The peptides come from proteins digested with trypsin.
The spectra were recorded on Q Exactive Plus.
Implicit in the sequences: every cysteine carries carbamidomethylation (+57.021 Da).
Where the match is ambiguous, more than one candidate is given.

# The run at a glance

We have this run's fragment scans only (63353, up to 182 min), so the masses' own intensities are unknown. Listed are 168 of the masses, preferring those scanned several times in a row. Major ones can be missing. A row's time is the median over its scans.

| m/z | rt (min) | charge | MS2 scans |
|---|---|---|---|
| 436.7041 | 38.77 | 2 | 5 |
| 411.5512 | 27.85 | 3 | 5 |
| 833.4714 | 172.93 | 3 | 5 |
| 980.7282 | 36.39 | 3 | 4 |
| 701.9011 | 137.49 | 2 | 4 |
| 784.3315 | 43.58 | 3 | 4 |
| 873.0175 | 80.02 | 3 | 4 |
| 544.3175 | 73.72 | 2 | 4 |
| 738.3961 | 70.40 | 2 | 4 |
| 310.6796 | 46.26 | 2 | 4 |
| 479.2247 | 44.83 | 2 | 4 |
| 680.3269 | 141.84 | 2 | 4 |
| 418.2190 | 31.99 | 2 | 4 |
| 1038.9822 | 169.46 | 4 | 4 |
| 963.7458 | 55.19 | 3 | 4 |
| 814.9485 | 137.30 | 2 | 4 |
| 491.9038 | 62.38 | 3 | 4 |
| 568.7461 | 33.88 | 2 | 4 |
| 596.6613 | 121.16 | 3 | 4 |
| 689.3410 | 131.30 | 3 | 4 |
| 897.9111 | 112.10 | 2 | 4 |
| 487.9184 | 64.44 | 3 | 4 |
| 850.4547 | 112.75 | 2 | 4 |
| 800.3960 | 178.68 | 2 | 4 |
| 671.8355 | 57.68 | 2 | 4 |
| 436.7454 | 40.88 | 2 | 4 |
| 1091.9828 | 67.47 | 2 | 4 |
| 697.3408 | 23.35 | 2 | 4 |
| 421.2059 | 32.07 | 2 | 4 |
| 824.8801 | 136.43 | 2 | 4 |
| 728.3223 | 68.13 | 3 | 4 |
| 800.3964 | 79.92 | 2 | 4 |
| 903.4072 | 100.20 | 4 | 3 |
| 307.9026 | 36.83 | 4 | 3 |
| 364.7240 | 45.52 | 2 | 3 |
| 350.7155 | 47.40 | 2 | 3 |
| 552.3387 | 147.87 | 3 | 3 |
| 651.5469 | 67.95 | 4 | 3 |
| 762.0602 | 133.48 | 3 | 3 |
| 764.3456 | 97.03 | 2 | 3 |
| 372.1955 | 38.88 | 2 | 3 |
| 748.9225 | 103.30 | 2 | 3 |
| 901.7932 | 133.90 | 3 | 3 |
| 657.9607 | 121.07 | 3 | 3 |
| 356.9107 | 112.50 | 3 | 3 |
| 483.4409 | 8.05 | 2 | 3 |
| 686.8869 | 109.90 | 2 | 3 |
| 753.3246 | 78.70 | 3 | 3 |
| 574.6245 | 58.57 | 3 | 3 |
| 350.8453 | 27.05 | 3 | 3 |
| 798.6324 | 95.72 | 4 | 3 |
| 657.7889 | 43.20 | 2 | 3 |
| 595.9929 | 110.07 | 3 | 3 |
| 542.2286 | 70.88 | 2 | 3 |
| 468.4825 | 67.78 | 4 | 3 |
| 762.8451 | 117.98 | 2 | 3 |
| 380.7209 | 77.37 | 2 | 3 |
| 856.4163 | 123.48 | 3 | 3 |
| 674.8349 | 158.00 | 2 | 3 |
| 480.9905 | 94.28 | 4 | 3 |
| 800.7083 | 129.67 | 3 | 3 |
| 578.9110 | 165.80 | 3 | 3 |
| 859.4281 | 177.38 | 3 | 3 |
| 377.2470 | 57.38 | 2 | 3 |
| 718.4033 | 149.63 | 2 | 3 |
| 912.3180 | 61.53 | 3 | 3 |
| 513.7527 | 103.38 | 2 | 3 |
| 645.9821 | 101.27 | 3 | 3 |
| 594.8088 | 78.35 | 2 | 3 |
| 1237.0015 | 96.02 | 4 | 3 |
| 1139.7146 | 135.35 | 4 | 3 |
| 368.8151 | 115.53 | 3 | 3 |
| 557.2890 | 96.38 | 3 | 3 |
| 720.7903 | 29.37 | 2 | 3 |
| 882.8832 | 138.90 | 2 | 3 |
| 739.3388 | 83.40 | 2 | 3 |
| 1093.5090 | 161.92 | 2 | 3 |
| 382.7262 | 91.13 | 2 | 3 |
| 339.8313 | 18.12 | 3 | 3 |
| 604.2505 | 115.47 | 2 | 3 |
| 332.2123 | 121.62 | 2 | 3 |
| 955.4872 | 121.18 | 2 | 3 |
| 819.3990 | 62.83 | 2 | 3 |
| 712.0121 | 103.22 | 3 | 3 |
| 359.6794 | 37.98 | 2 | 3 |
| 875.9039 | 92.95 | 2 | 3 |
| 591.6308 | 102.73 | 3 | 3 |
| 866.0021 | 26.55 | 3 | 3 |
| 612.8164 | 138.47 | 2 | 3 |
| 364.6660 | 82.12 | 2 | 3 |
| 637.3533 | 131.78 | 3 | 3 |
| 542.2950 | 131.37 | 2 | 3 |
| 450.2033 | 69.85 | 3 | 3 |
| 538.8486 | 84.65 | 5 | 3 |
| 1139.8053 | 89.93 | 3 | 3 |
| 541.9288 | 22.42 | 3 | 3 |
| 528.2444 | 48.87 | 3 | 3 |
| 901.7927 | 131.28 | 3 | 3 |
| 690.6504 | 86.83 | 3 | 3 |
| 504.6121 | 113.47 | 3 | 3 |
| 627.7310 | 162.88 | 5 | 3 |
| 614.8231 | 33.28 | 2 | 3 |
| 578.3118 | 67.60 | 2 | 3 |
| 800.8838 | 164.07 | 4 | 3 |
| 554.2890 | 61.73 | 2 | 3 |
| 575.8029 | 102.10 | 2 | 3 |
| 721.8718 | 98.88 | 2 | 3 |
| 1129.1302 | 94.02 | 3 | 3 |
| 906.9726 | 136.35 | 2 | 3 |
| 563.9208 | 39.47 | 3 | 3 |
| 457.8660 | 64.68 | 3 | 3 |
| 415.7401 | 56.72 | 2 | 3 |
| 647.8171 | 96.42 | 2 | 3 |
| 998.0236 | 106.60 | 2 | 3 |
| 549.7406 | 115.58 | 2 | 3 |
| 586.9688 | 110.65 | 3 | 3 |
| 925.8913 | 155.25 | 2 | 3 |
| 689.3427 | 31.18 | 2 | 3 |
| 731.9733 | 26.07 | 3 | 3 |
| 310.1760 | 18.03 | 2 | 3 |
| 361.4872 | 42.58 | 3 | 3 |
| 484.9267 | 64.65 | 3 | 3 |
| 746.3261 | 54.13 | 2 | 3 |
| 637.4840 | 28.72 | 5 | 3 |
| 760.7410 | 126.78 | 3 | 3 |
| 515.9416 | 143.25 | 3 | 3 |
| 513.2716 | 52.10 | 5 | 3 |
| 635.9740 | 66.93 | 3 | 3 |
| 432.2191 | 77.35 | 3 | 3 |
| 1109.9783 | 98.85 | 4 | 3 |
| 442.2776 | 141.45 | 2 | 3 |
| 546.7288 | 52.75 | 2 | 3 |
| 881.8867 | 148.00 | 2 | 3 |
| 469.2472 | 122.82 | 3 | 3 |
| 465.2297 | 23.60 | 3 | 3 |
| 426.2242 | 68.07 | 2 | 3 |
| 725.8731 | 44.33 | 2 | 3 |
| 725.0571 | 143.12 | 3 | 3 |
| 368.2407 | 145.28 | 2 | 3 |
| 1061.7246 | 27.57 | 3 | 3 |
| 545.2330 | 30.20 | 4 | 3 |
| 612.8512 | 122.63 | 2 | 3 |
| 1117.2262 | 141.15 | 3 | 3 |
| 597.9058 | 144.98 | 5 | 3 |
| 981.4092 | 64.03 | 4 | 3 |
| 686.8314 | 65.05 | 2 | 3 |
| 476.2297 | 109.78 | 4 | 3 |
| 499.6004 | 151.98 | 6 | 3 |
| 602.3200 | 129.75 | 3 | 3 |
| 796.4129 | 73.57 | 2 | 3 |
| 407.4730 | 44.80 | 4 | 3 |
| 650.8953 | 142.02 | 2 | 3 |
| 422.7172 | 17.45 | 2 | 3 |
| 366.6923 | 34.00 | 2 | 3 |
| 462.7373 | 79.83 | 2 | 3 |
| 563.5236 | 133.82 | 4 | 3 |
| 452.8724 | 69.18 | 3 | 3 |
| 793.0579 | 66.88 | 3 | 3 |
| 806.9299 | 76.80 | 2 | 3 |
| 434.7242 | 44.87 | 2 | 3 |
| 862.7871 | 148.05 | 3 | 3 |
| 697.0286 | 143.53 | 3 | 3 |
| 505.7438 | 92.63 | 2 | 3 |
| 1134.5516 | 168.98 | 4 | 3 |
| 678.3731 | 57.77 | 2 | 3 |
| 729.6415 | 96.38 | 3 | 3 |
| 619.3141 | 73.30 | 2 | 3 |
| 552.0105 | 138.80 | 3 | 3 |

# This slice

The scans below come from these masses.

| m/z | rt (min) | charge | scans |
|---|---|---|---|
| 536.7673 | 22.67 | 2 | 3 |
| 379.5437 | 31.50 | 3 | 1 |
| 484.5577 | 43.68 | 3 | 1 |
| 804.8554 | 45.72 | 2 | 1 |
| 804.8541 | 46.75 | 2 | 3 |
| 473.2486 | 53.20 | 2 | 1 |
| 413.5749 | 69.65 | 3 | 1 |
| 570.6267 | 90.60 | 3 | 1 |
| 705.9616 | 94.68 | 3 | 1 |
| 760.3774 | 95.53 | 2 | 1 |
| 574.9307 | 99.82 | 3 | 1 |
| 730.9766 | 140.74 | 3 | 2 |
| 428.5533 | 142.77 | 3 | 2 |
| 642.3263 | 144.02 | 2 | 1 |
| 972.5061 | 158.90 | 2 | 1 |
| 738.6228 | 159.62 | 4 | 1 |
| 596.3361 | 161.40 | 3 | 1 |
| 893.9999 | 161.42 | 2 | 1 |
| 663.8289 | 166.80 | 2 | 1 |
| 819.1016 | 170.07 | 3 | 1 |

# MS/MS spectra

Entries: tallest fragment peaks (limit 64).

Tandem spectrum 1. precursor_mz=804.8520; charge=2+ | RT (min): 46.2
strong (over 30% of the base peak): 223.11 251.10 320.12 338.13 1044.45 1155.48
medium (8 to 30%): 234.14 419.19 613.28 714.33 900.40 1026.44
Best match: SYSVQGSGETTYDSK
Reliability: very strong
Ion assignments:
223.11	a2+
234.14	y2+
251.10	b2+
320.12	b3-H2O+
338.13	b3+
419.19	b4-H2O+
613.28	y5+
714.33	y6+
900.40	y8+
1026.44	y10-H2O+
1044.45	y10+
1155.48	y11-NH3+

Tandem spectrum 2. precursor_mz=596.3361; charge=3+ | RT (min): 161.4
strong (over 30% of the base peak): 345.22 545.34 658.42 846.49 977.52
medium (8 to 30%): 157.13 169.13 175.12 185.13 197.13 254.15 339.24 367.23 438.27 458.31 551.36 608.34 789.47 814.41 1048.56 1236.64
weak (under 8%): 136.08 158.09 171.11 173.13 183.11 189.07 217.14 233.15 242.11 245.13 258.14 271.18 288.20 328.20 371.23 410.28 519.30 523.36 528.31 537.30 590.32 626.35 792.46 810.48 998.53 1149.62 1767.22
Best match: IAPVGISTAMGMISLGLR
Reliability: very strong
Ion assignments:
157.13	a2+
158.09	y1-NH3+
169.13	PV-CO internal
171.11	GI internal
175.12	y1+
185.13	b2+
189.07	MG internal
197.13	PV internal
217.14	MI-CO internal
245.13	MI internal
254.15	PVG internal
258.14	GIS internal
271.18	y2-NH3+
288.20	y2+
328.20	y3-NH3+
345.22	y3+
367.23	PVGI internal
371.23	ISLG internal
410.28	a5+
438.27	b5+
458.31	y4+
523.36	a6+
528.31	y5-NH3+
545.34	y5+
551.36	b6+
658.42	y6+
789.47	y7+
792.46	b9-H2O+
810.48	b9+
846.49	y8+
977.52	y9+
998.53	b11+
1048.56	y10+
1149.62	y11+
1236.64	y12+

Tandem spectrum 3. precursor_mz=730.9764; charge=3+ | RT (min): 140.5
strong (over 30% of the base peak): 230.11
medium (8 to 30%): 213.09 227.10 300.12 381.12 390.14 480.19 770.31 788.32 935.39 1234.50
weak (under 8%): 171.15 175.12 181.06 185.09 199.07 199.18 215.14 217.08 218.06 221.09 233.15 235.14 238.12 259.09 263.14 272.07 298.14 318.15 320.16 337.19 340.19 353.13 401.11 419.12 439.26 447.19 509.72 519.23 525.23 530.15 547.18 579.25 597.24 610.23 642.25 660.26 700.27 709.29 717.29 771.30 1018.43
Best match: QCEELGAFTESMVVYGCPN
Reliability: very strong
Ion assignments:
199.07	ES-H2O internal
213.09	y2-NH3+
217.08	ES internal
218.06	GC internal
221.09	YG internal
230.11	y2+
235.14	VY-CO internal
259.09	EE internal
263.14	VY internal
272.07	b2-NH3+
320.16	AFT internal
381.12	YGC internal
390.14	y3+
401.11	b3-NH3+
419.12	CEE internal
447.19	ESMV internal
480.19	VYGC internal
530.15	b4-NH3+
547.18	b4+
610.23	y5+
642.25	b5-H2O+
660.26	b5+
700.27	b6-NH3+
709.29	y6+
717.29	b6+
770.31	b7-H2O+
771.30	b7-NH3+
788.32	b7+
935.39	b8+
1018.43	b9-H2O+
1234.50	b11-H2O+

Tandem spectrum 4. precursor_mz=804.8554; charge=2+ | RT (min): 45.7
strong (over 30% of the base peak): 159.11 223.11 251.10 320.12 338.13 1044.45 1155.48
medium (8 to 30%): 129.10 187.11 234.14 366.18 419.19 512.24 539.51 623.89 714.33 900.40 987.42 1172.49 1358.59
Same precursor as scan 1. The peaks in common include scan 1's b2+, b3+, y2+, y6+, y8+ and y10+.
Best match: SYSVQGSGETTYDSK
Reliability: very strong
Ion assignments:
129.10	y1-H2O+
159.11	SV-CO internal
187.11	SV internal
223.11	a2+
234.14	y2+
251.10	b2+
320.12	b3-H2O+
338.13	b3+
419.19	b4-H2O+
512.24	y4+
714.33	y6+
900.40	y8+
987.42	y9+
1044.45	y10+
1155.48	y11-NH3+
1172.49	y11+
1358.59	y13+

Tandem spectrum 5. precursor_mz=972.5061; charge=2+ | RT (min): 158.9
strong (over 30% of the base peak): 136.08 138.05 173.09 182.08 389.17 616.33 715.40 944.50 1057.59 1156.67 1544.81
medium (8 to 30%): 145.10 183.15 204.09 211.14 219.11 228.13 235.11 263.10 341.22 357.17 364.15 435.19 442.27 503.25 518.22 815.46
Best match: IKAEPLYELVTATDFAY
Reliability: very strong
Ion assignments:
136.08	imm Y
145.10	TA-CO internal
173.09	TA internal
182.08	y1+
183.15	PL-CO internal
211.14	PL internal
219.11	FA internal
235.11	y2-H2O+
263.10	DF internal
364.15	TDF internal
389.17	TATD internal
442.27	b4+
503.25	EPLY internal
616.33	PLYEL internal
715.40	b13++
815.46	b7+
944.50	b8+
1057.59	b9+
1156.67	b10+
1544.81	b14+

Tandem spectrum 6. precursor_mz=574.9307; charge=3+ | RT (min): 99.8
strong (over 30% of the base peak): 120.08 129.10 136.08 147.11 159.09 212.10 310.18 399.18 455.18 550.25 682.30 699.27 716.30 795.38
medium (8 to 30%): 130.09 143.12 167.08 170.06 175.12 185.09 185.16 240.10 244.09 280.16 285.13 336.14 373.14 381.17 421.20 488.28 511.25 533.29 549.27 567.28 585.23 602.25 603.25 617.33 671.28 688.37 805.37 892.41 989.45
Best match: WMHFNPNIDQEYK picked at isotope +1
Reliability: very strong
Ion assignments:
120.08	imm F
129.10	y1-H2O+
130.09	y1-NH3+
136.08	imm Y
147.11	y1+
159.09	imm W
212.10	NP internal
244.09	DQ internal
285.13	HF internal
310.18	y2+
373.14	DQE internal
399.18	HFN internal
421.20	y3-H2O+
455.18	b3+
549.27	y4-H2O+
550.25	y4-NH3+
567.28	y4+
602.25	b4+
603.25	b4+ isotope
682.30	y5+
699.27	b5-NH3+
716.30	b5+
795.38	y6+
892.41	y7-NH3+
989.45	y8-NH3+

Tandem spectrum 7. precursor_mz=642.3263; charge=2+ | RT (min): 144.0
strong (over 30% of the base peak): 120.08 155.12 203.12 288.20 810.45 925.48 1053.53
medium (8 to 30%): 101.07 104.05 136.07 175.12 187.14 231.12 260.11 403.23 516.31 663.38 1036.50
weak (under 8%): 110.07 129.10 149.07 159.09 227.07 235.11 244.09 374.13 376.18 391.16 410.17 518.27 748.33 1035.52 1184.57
Best match: VMQDFFIDLR
Reliability: very strong
Ion assignments:
101.07	imm Q
104.05	imm M
120.08	imm F
175.12	y1+
203.12	a2+
231.12	b2+
244.09	QD internal
260.11	MQ internal
288.20	y2+
376.18	FID internal
391.16	QDF internal
403.23	y3+
410.17	DFF internal
516.31	y4+
518.27	y8-H2O++
663.38	y5+
810.45	y6+
925.48	y7+
1035.52	y8-H2O+
1036.50	y8-NH3+
1053.53	y8+
1184.57	y9+

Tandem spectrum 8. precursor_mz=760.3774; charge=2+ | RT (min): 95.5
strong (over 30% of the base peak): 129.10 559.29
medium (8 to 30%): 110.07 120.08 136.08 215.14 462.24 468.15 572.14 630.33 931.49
Best match: LTNEMTSLAPPSMK
Reliability: strong
Ion assignments:
129.10	y1-H2O+
215.14	b2+
462.24	y4+
559.29	y5+
630.33	y6+
931.49	y9+

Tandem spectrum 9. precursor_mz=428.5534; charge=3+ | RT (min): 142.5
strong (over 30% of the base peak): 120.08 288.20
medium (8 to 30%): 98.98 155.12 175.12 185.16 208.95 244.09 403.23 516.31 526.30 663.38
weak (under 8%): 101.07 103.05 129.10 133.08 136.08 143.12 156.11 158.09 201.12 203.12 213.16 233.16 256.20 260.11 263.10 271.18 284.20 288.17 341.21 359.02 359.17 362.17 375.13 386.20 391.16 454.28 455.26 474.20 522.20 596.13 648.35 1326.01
The same neutral mass as scan 7, in a different charge state. The peaks in common include that scan's y1+, y2+, y3+, y4+ and y5+.
Best match: VMQDFFIDLR
Reliability: very strong
Ion assignments:
101.07	imm Q
120.08	imm F
158.09	y1-NH3+
175.12	y1+
203.12	a2+
244.09	QD internal
260.11	MQ internal
263.10	DF internal
271.18	y2-NH3+
288.20	y2+
359.17	b3+
375.13	MQD internal
386.20	y3-NH3+
391.16	QDF internal
403.23	y3+
474.20	b4+
516.31	y4+
522.20	MQDF internal
663.38	y5+

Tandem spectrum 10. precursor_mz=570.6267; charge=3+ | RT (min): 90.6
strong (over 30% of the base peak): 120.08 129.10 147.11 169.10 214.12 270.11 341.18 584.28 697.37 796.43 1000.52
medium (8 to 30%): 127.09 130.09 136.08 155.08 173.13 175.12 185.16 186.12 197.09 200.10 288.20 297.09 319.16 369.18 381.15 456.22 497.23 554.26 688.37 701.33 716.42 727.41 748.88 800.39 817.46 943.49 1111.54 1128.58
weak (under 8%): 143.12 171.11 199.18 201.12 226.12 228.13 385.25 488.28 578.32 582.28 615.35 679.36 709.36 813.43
Best match: VNPGDVQGFVIGAHGDK
Reliability: very strong
Ion assignments:
120.08	imm F
127.09	PG-CO internal
129.10	y1-H2O+
130.09	y1-NH3+
143.12	IG-CO internal
147.11	y1+
155.08	PG internal
171.11	IG internal
186.12	a2+
197.09	b2-NH3+
214.12	b2+
228.13	VQ internal
270.11	PGD internal
319.16	y3+
369.18	PGDV internal
456.22	y4+
497.23	PGDVQ internal
554.26	PGDVQG internal
582.28	b6+
584.28	y6+
697.37	y7+
748.88	y15++
796.43	y8+
943.49	y9+
1000.52	y10+
1111.54	y11-NH3+
1128.58	y11+

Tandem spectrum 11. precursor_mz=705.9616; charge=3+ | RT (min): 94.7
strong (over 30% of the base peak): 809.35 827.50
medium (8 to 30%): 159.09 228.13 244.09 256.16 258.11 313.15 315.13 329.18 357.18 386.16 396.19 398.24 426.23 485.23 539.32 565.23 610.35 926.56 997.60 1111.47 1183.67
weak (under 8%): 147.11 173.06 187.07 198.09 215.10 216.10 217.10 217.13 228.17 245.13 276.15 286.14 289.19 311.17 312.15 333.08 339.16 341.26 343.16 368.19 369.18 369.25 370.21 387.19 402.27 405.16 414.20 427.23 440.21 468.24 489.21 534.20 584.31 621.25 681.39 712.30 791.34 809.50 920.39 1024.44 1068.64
Best match: GDAICTGSGWSSQPFCEEK
Reliability: very strong
Ion assignments:
147.11	y1+
159.09	imm W
173.06	b2+
216.10	a3+
244.09	b3+
276.15	y2+
313.15	SQP internal
329.18	a4+
339.16	b4-H2O+
357.18	b4+
387.19	y3-H2O+
405.16	PFC internal
489.21	WSSQ internal
534.20	PFCE internal
565.23	y4+
712.30	y5+
791.34	y6-H2O+
809.35	y6+
920.39	y7-NH3+
1024.44	y8+
1111.47	y9+

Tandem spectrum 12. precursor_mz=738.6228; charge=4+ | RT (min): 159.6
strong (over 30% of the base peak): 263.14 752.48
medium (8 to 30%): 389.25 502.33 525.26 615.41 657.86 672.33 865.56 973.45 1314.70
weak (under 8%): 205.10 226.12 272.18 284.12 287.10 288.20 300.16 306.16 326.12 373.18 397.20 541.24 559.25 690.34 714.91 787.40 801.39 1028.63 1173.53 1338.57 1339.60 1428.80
Best match: GFGSLNDKGEGEFWLGNDYLHLLTLR
Reliability: strong
Ion assignments:
205.10	b2+
287.10	GND internal
288.20	y2+
389.25	y3+
502.33	y4+
559.25	b6-NH3+
615.41	y5+
657.86	y11++
752.48	y6+
801.39	b8-H2O+
865.56	y7+
1028.63	y8+
1173.53	b12-H2O+
1314.70	y11+
1338.57	b13+

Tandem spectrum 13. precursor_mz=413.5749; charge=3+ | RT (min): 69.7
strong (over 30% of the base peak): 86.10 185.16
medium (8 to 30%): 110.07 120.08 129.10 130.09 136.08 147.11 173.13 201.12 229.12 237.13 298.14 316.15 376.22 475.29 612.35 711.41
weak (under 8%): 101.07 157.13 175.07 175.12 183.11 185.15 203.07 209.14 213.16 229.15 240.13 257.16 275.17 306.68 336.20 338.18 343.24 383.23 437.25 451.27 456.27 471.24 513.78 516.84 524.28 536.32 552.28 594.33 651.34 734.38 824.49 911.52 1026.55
Best match: VLDSIVHVTQK
Reliability: very strong
Ion assignments:
86.10	imm L/I
101.07	imm Q
110.07	imm H
129.10	y1-H2O+
130.09	y1-NH3+
147.11	y1+
173.13	SI-CO internal
175.07	DS-CO internal
183.11	SI-H2O internal
185.16	a2+
201.12	SI internal
203.07	DS internal
209.14	VH-CO internal
213.16	b2+
229.12	LD internal
237.13	VH internal
257.16	y2-H2O+
275.17	y2+
298.14	LDS-H2O internal
306.68	y5++
316.15	LDS internal
336.20	VHV internal
338.18	HVT internal
376.22	y3+
437.25	SIVH internal
456.27	y8++
475.29	y4+
513.78	y9++
594.33	y5-H2O+
612.35	y5+
711.41	y6+
824.49	y7+
911.52	y8+
1026.55	y9+

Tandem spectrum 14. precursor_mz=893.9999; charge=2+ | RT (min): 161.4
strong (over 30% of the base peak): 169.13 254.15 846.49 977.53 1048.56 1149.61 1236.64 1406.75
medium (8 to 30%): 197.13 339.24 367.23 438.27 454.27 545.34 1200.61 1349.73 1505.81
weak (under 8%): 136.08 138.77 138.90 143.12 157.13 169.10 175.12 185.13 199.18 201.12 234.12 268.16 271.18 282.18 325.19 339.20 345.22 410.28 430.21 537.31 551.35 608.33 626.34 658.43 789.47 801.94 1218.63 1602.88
The same neutral mass as scan 2, in a different charge state and at about the same time. The peaks in common include that scan's y5+, y6+, y7+, y8+, y9+, y10+, y11+ and y12+.
Best match: IAPVGISTAMGMISLGLR
Reliability: very strong
Ion assignments:
157.13	a2+
169.10	AP internal
169.13	PV-CO internal
175.12	y1+
185.13	b2+
197.13	PV internal
201.12	IS internal
254.15	PVG internal
268.16	APV internal
271.18	y2-NH3+
282.18	b3+
325.19	APVG internal
345.22	y3+
367.23	PVGI internal
410.28	a5+
438.27	b5+
454.27	PVGIS internal
545.34	y5+
551.35	b6+
658.43	y6+
789.47	y7+
801.94	y16++
846.49	y8+
977.53	y9+
1048.56	y10+
1149.61	y11+
1218.63	y12-H2O+
1236.64	y12+
1349.73	y13+
1406.75	y14+
1505.81	y15+
1602.88	y16+

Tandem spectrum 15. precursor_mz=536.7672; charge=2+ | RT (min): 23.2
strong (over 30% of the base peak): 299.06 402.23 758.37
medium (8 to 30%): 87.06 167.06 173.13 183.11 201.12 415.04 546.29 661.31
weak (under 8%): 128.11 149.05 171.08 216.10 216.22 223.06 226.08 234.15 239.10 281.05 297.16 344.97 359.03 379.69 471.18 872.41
Best match: VTNPDGSPASK
Reliability: very strong
Ion assignments:
87.06	imm N
173.13	a2+
183.11	b2-H2O+
201.12	b2+
216.10	TN internal
234.15	y2+
297.16	b3-H2O+
379.69	y8++
402.23	y4+
546.29	y6+
661.31	y7+
758.37	y8+
872.41	y9+

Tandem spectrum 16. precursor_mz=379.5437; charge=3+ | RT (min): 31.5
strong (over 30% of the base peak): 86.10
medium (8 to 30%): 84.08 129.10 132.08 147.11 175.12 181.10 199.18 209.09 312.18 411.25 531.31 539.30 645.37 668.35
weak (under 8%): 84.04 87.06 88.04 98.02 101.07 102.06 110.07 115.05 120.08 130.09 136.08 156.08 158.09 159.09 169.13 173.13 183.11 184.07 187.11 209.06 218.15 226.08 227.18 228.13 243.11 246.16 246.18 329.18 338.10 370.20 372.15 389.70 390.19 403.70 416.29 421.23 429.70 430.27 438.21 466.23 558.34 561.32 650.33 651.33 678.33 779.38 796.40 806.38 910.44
Best match: LINQEQVHR
Reliability: very strong
Ion assignments:
84.04	imm E-H2O
86.10	imm L/I
87.06	imm N
101.07	imm Q
102.06	imm E
110.07	imm H
158.09	y1-NH3+
175.12	y1+
199.18	a2+
227.18	b2+
228.13	IN internal
243.11	NQ internal
312.18	y2+
372.15	NQE internal
389.70	y6-H2O++
390.19	y6-NH3++
411.25	y3+
539.30	y4+
650.33	y5-H2O+
651.33	y5-NH3+
668.35	y5+
779.38	y6-NH3+
796.40	y6+
910.44	y7+

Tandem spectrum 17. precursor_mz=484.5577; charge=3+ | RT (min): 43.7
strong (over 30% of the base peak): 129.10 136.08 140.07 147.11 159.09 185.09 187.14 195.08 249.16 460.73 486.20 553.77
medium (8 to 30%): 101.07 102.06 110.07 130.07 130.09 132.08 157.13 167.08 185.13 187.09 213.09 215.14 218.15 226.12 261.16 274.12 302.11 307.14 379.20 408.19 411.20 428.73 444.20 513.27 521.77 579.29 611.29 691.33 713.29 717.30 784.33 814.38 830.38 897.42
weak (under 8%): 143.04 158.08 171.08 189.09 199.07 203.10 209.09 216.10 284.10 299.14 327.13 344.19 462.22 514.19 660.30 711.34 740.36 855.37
Best match: ETDWVRQEM(+15.99)NK
Reliability: very strong
Ion assignments:
101.07	imm Q
102.06	a1+
129.10	y1-H2O+
130.09	y1-NH3+
147.11	y1+
159.09	imm W
203.10	a2+
213.09	b2-H2O+
261.16	y2+
344.19	y3-CH4SO+
379.20	y6-CH4SO++
408.19	y3+
411.20	y6++
428.73	y7-CH4SO++
460.73	y7++
514.19	b4-H2O+
521.77	y8-CH4SO++
553.77	y8++
579.29	y9-CH4SO++
611.29	y9++
897.42	b7-H2O+

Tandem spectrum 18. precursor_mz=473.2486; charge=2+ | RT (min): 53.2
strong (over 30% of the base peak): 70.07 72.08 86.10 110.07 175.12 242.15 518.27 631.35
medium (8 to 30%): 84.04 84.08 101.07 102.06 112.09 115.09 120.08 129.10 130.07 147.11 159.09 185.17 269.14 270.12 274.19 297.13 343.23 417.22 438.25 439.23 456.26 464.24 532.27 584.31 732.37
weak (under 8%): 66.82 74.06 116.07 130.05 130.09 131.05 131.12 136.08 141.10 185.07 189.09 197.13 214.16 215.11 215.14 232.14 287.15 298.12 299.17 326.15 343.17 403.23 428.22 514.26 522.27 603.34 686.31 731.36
Best match: QWLTGQGR
Reliability: very strong
Ion assignments:
74.06	imm T
84.04	imm Q-NH3
86.10	imm L/I
101.07	a1+
112.09	imm R-NH3
159.09	imm W
175.12	y1+
215.11	y2-NH3+
232.14	y2+
287.15	a2+
297.13	b2-H2O+
298.12	b2-NH3+
343.17	y3-NH3+
417.22	y4+
464.24	p-H2O++
518.27	y5+
631.35	y6+

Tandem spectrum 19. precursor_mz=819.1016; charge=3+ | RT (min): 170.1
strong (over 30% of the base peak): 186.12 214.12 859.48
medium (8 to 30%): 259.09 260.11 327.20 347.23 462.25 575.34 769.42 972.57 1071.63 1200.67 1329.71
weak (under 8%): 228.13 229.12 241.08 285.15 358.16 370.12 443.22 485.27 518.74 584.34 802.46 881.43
Best match: NVLSAVNAEVEEEVLGNLLDSLK
Reliability: very strong
Ion assignments:
186.12	a2+
214.12	b2+
228.13	NL internal
229.12	EV internal
241.08	EE-H2O internal
259.09	EE internal
285.15	AVN internal
327.20	b3+
347.23	y3+
358.16	EVE internal
462.25	y4+
485.27	b5+
575.34	y5+
584.34	b6+
769.42	b8+
802.46	y7+
859.48	y8+
881.43	b9-NH3+
972.57	y9+
1071.63	y10+
1200.67	y11+
1329.71	y12+

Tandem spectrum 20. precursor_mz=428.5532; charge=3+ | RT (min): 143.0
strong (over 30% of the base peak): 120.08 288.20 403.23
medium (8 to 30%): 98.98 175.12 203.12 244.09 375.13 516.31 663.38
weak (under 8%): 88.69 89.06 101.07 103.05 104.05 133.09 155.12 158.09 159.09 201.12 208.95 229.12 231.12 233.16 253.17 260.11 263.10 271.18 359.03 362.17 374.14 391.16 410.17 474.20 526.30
Same neutral mass as scan 7, in a different charge state. Shared peaks include scan 7's b2+, y1+, y2+, y3+, y4+ and y5+.
Best match: VMQDFFIDLR
Reliability: very strong
Ion assignments:
101.07	imm Q
104.05	imm M
120.08	imm F
158.09	y1-NH3+
175.12	y1+
201.12	ID-CO internal
203.12	a2+
229.12	ID internal
231.12	b2+
244.09	QD internal
260.11	MQ internal
271.18	y2-NH3+
288.20	y2+
375.13	MQD internal
391.16	QDF internal
403.23	y3+
410.17	DFF internal
474.20	b4+
516.31	y4+
663.38	y5+

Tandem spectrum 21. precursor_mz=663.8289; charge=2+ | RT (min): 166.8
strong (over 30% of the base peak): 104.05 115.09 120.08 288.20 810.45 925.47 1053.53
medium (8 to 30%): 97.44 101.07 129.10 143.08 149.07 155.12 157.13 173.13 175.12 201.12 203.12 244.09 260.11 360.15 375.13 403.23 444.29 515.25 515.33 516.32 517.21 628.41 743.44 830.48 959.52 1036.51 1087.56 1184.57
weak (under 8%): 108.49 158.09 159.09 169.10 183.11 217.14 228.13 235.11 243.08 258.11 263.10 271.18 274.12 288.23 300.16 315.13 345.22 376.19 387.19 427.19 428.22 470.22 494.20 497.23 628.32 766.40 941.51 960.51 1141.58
Relative to scan 9, this peptide measures about 43.00 Da heavier. The peaks in common include scan 9's y1+, y2+, y3+ and y4+. Shifted by that mass: scan 9's b4+ to 517.21.
Best match: (+43.01)-VMQDFFIDLR
Reliability: strong
Ion assignments:
101.07	imm Q
104.05	imm M
115.09	a1+
120.08	imm F
143.08	b1+
158.09	y1-NH3+
175.12	y1+
235.11	DF-CO internal
244.09	QD internal
260.11	MQ internal
263.10	DF internal
271.18	y2-NH3+
274.12	b2+
288.20	y2+
375.13	MQD internal
376.19	FID internal
403.23	y3+
516.32	y4+
517.21	b4+
810.45	y6+
925.47	y7+
1036.51	y8-NH3+
1053.53	y8+
1184.57	y9+

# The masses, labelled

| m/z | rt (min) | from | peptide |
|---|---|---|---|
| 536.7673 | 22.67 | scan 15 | VTNPDGSPASK |
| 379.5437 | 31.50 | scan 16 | LINQEQVHR |
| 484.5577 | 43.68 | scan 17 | ETDWVRQEM(+15.99)NK |
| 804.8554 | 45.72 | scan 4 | SYSVQGSGETTYDSK |
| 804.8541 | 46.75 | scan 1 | SYSVQGSGETTYDSK |
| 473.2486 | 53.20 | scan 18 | QWLTGQGR |
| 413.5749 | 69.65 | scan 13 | VLDSIVHVTQK |
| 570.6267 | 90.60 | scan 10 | VNPGDVQGFVIGAHGDK |
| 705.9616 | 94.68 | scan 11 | GDAICTGSGWSSQPFCEEK |
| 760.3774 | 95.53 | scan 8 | LTNEMTSLAPPSMK |
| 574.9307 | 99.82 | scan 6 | WMHFNPNIDQEYK picked at isotope +1 |
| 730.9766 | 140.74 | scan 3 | QCEELGAFTESMVVYGCPN |
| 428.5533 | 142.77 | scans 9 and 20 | VMQDFFIDLR |
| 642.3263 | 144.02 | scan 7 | VMQDFFIDLR |
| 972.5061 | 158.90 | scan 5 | IKAEPLYELVTATDFAY |
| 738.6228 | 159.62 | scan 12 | GFGSLNDKGEGEFWLGNDYLHLLTLR |
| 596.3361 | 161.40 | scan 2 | IAPVGISTAMGMISLGLR |
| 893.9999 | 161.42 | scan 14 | IAPVGISTAMGMISLGLR |
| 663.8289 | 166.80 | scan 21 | (+43.01)-VMQDFFIDLR |
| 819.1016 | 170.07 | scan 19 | NVLSAVNAEVEEEVLGNLLDSLK |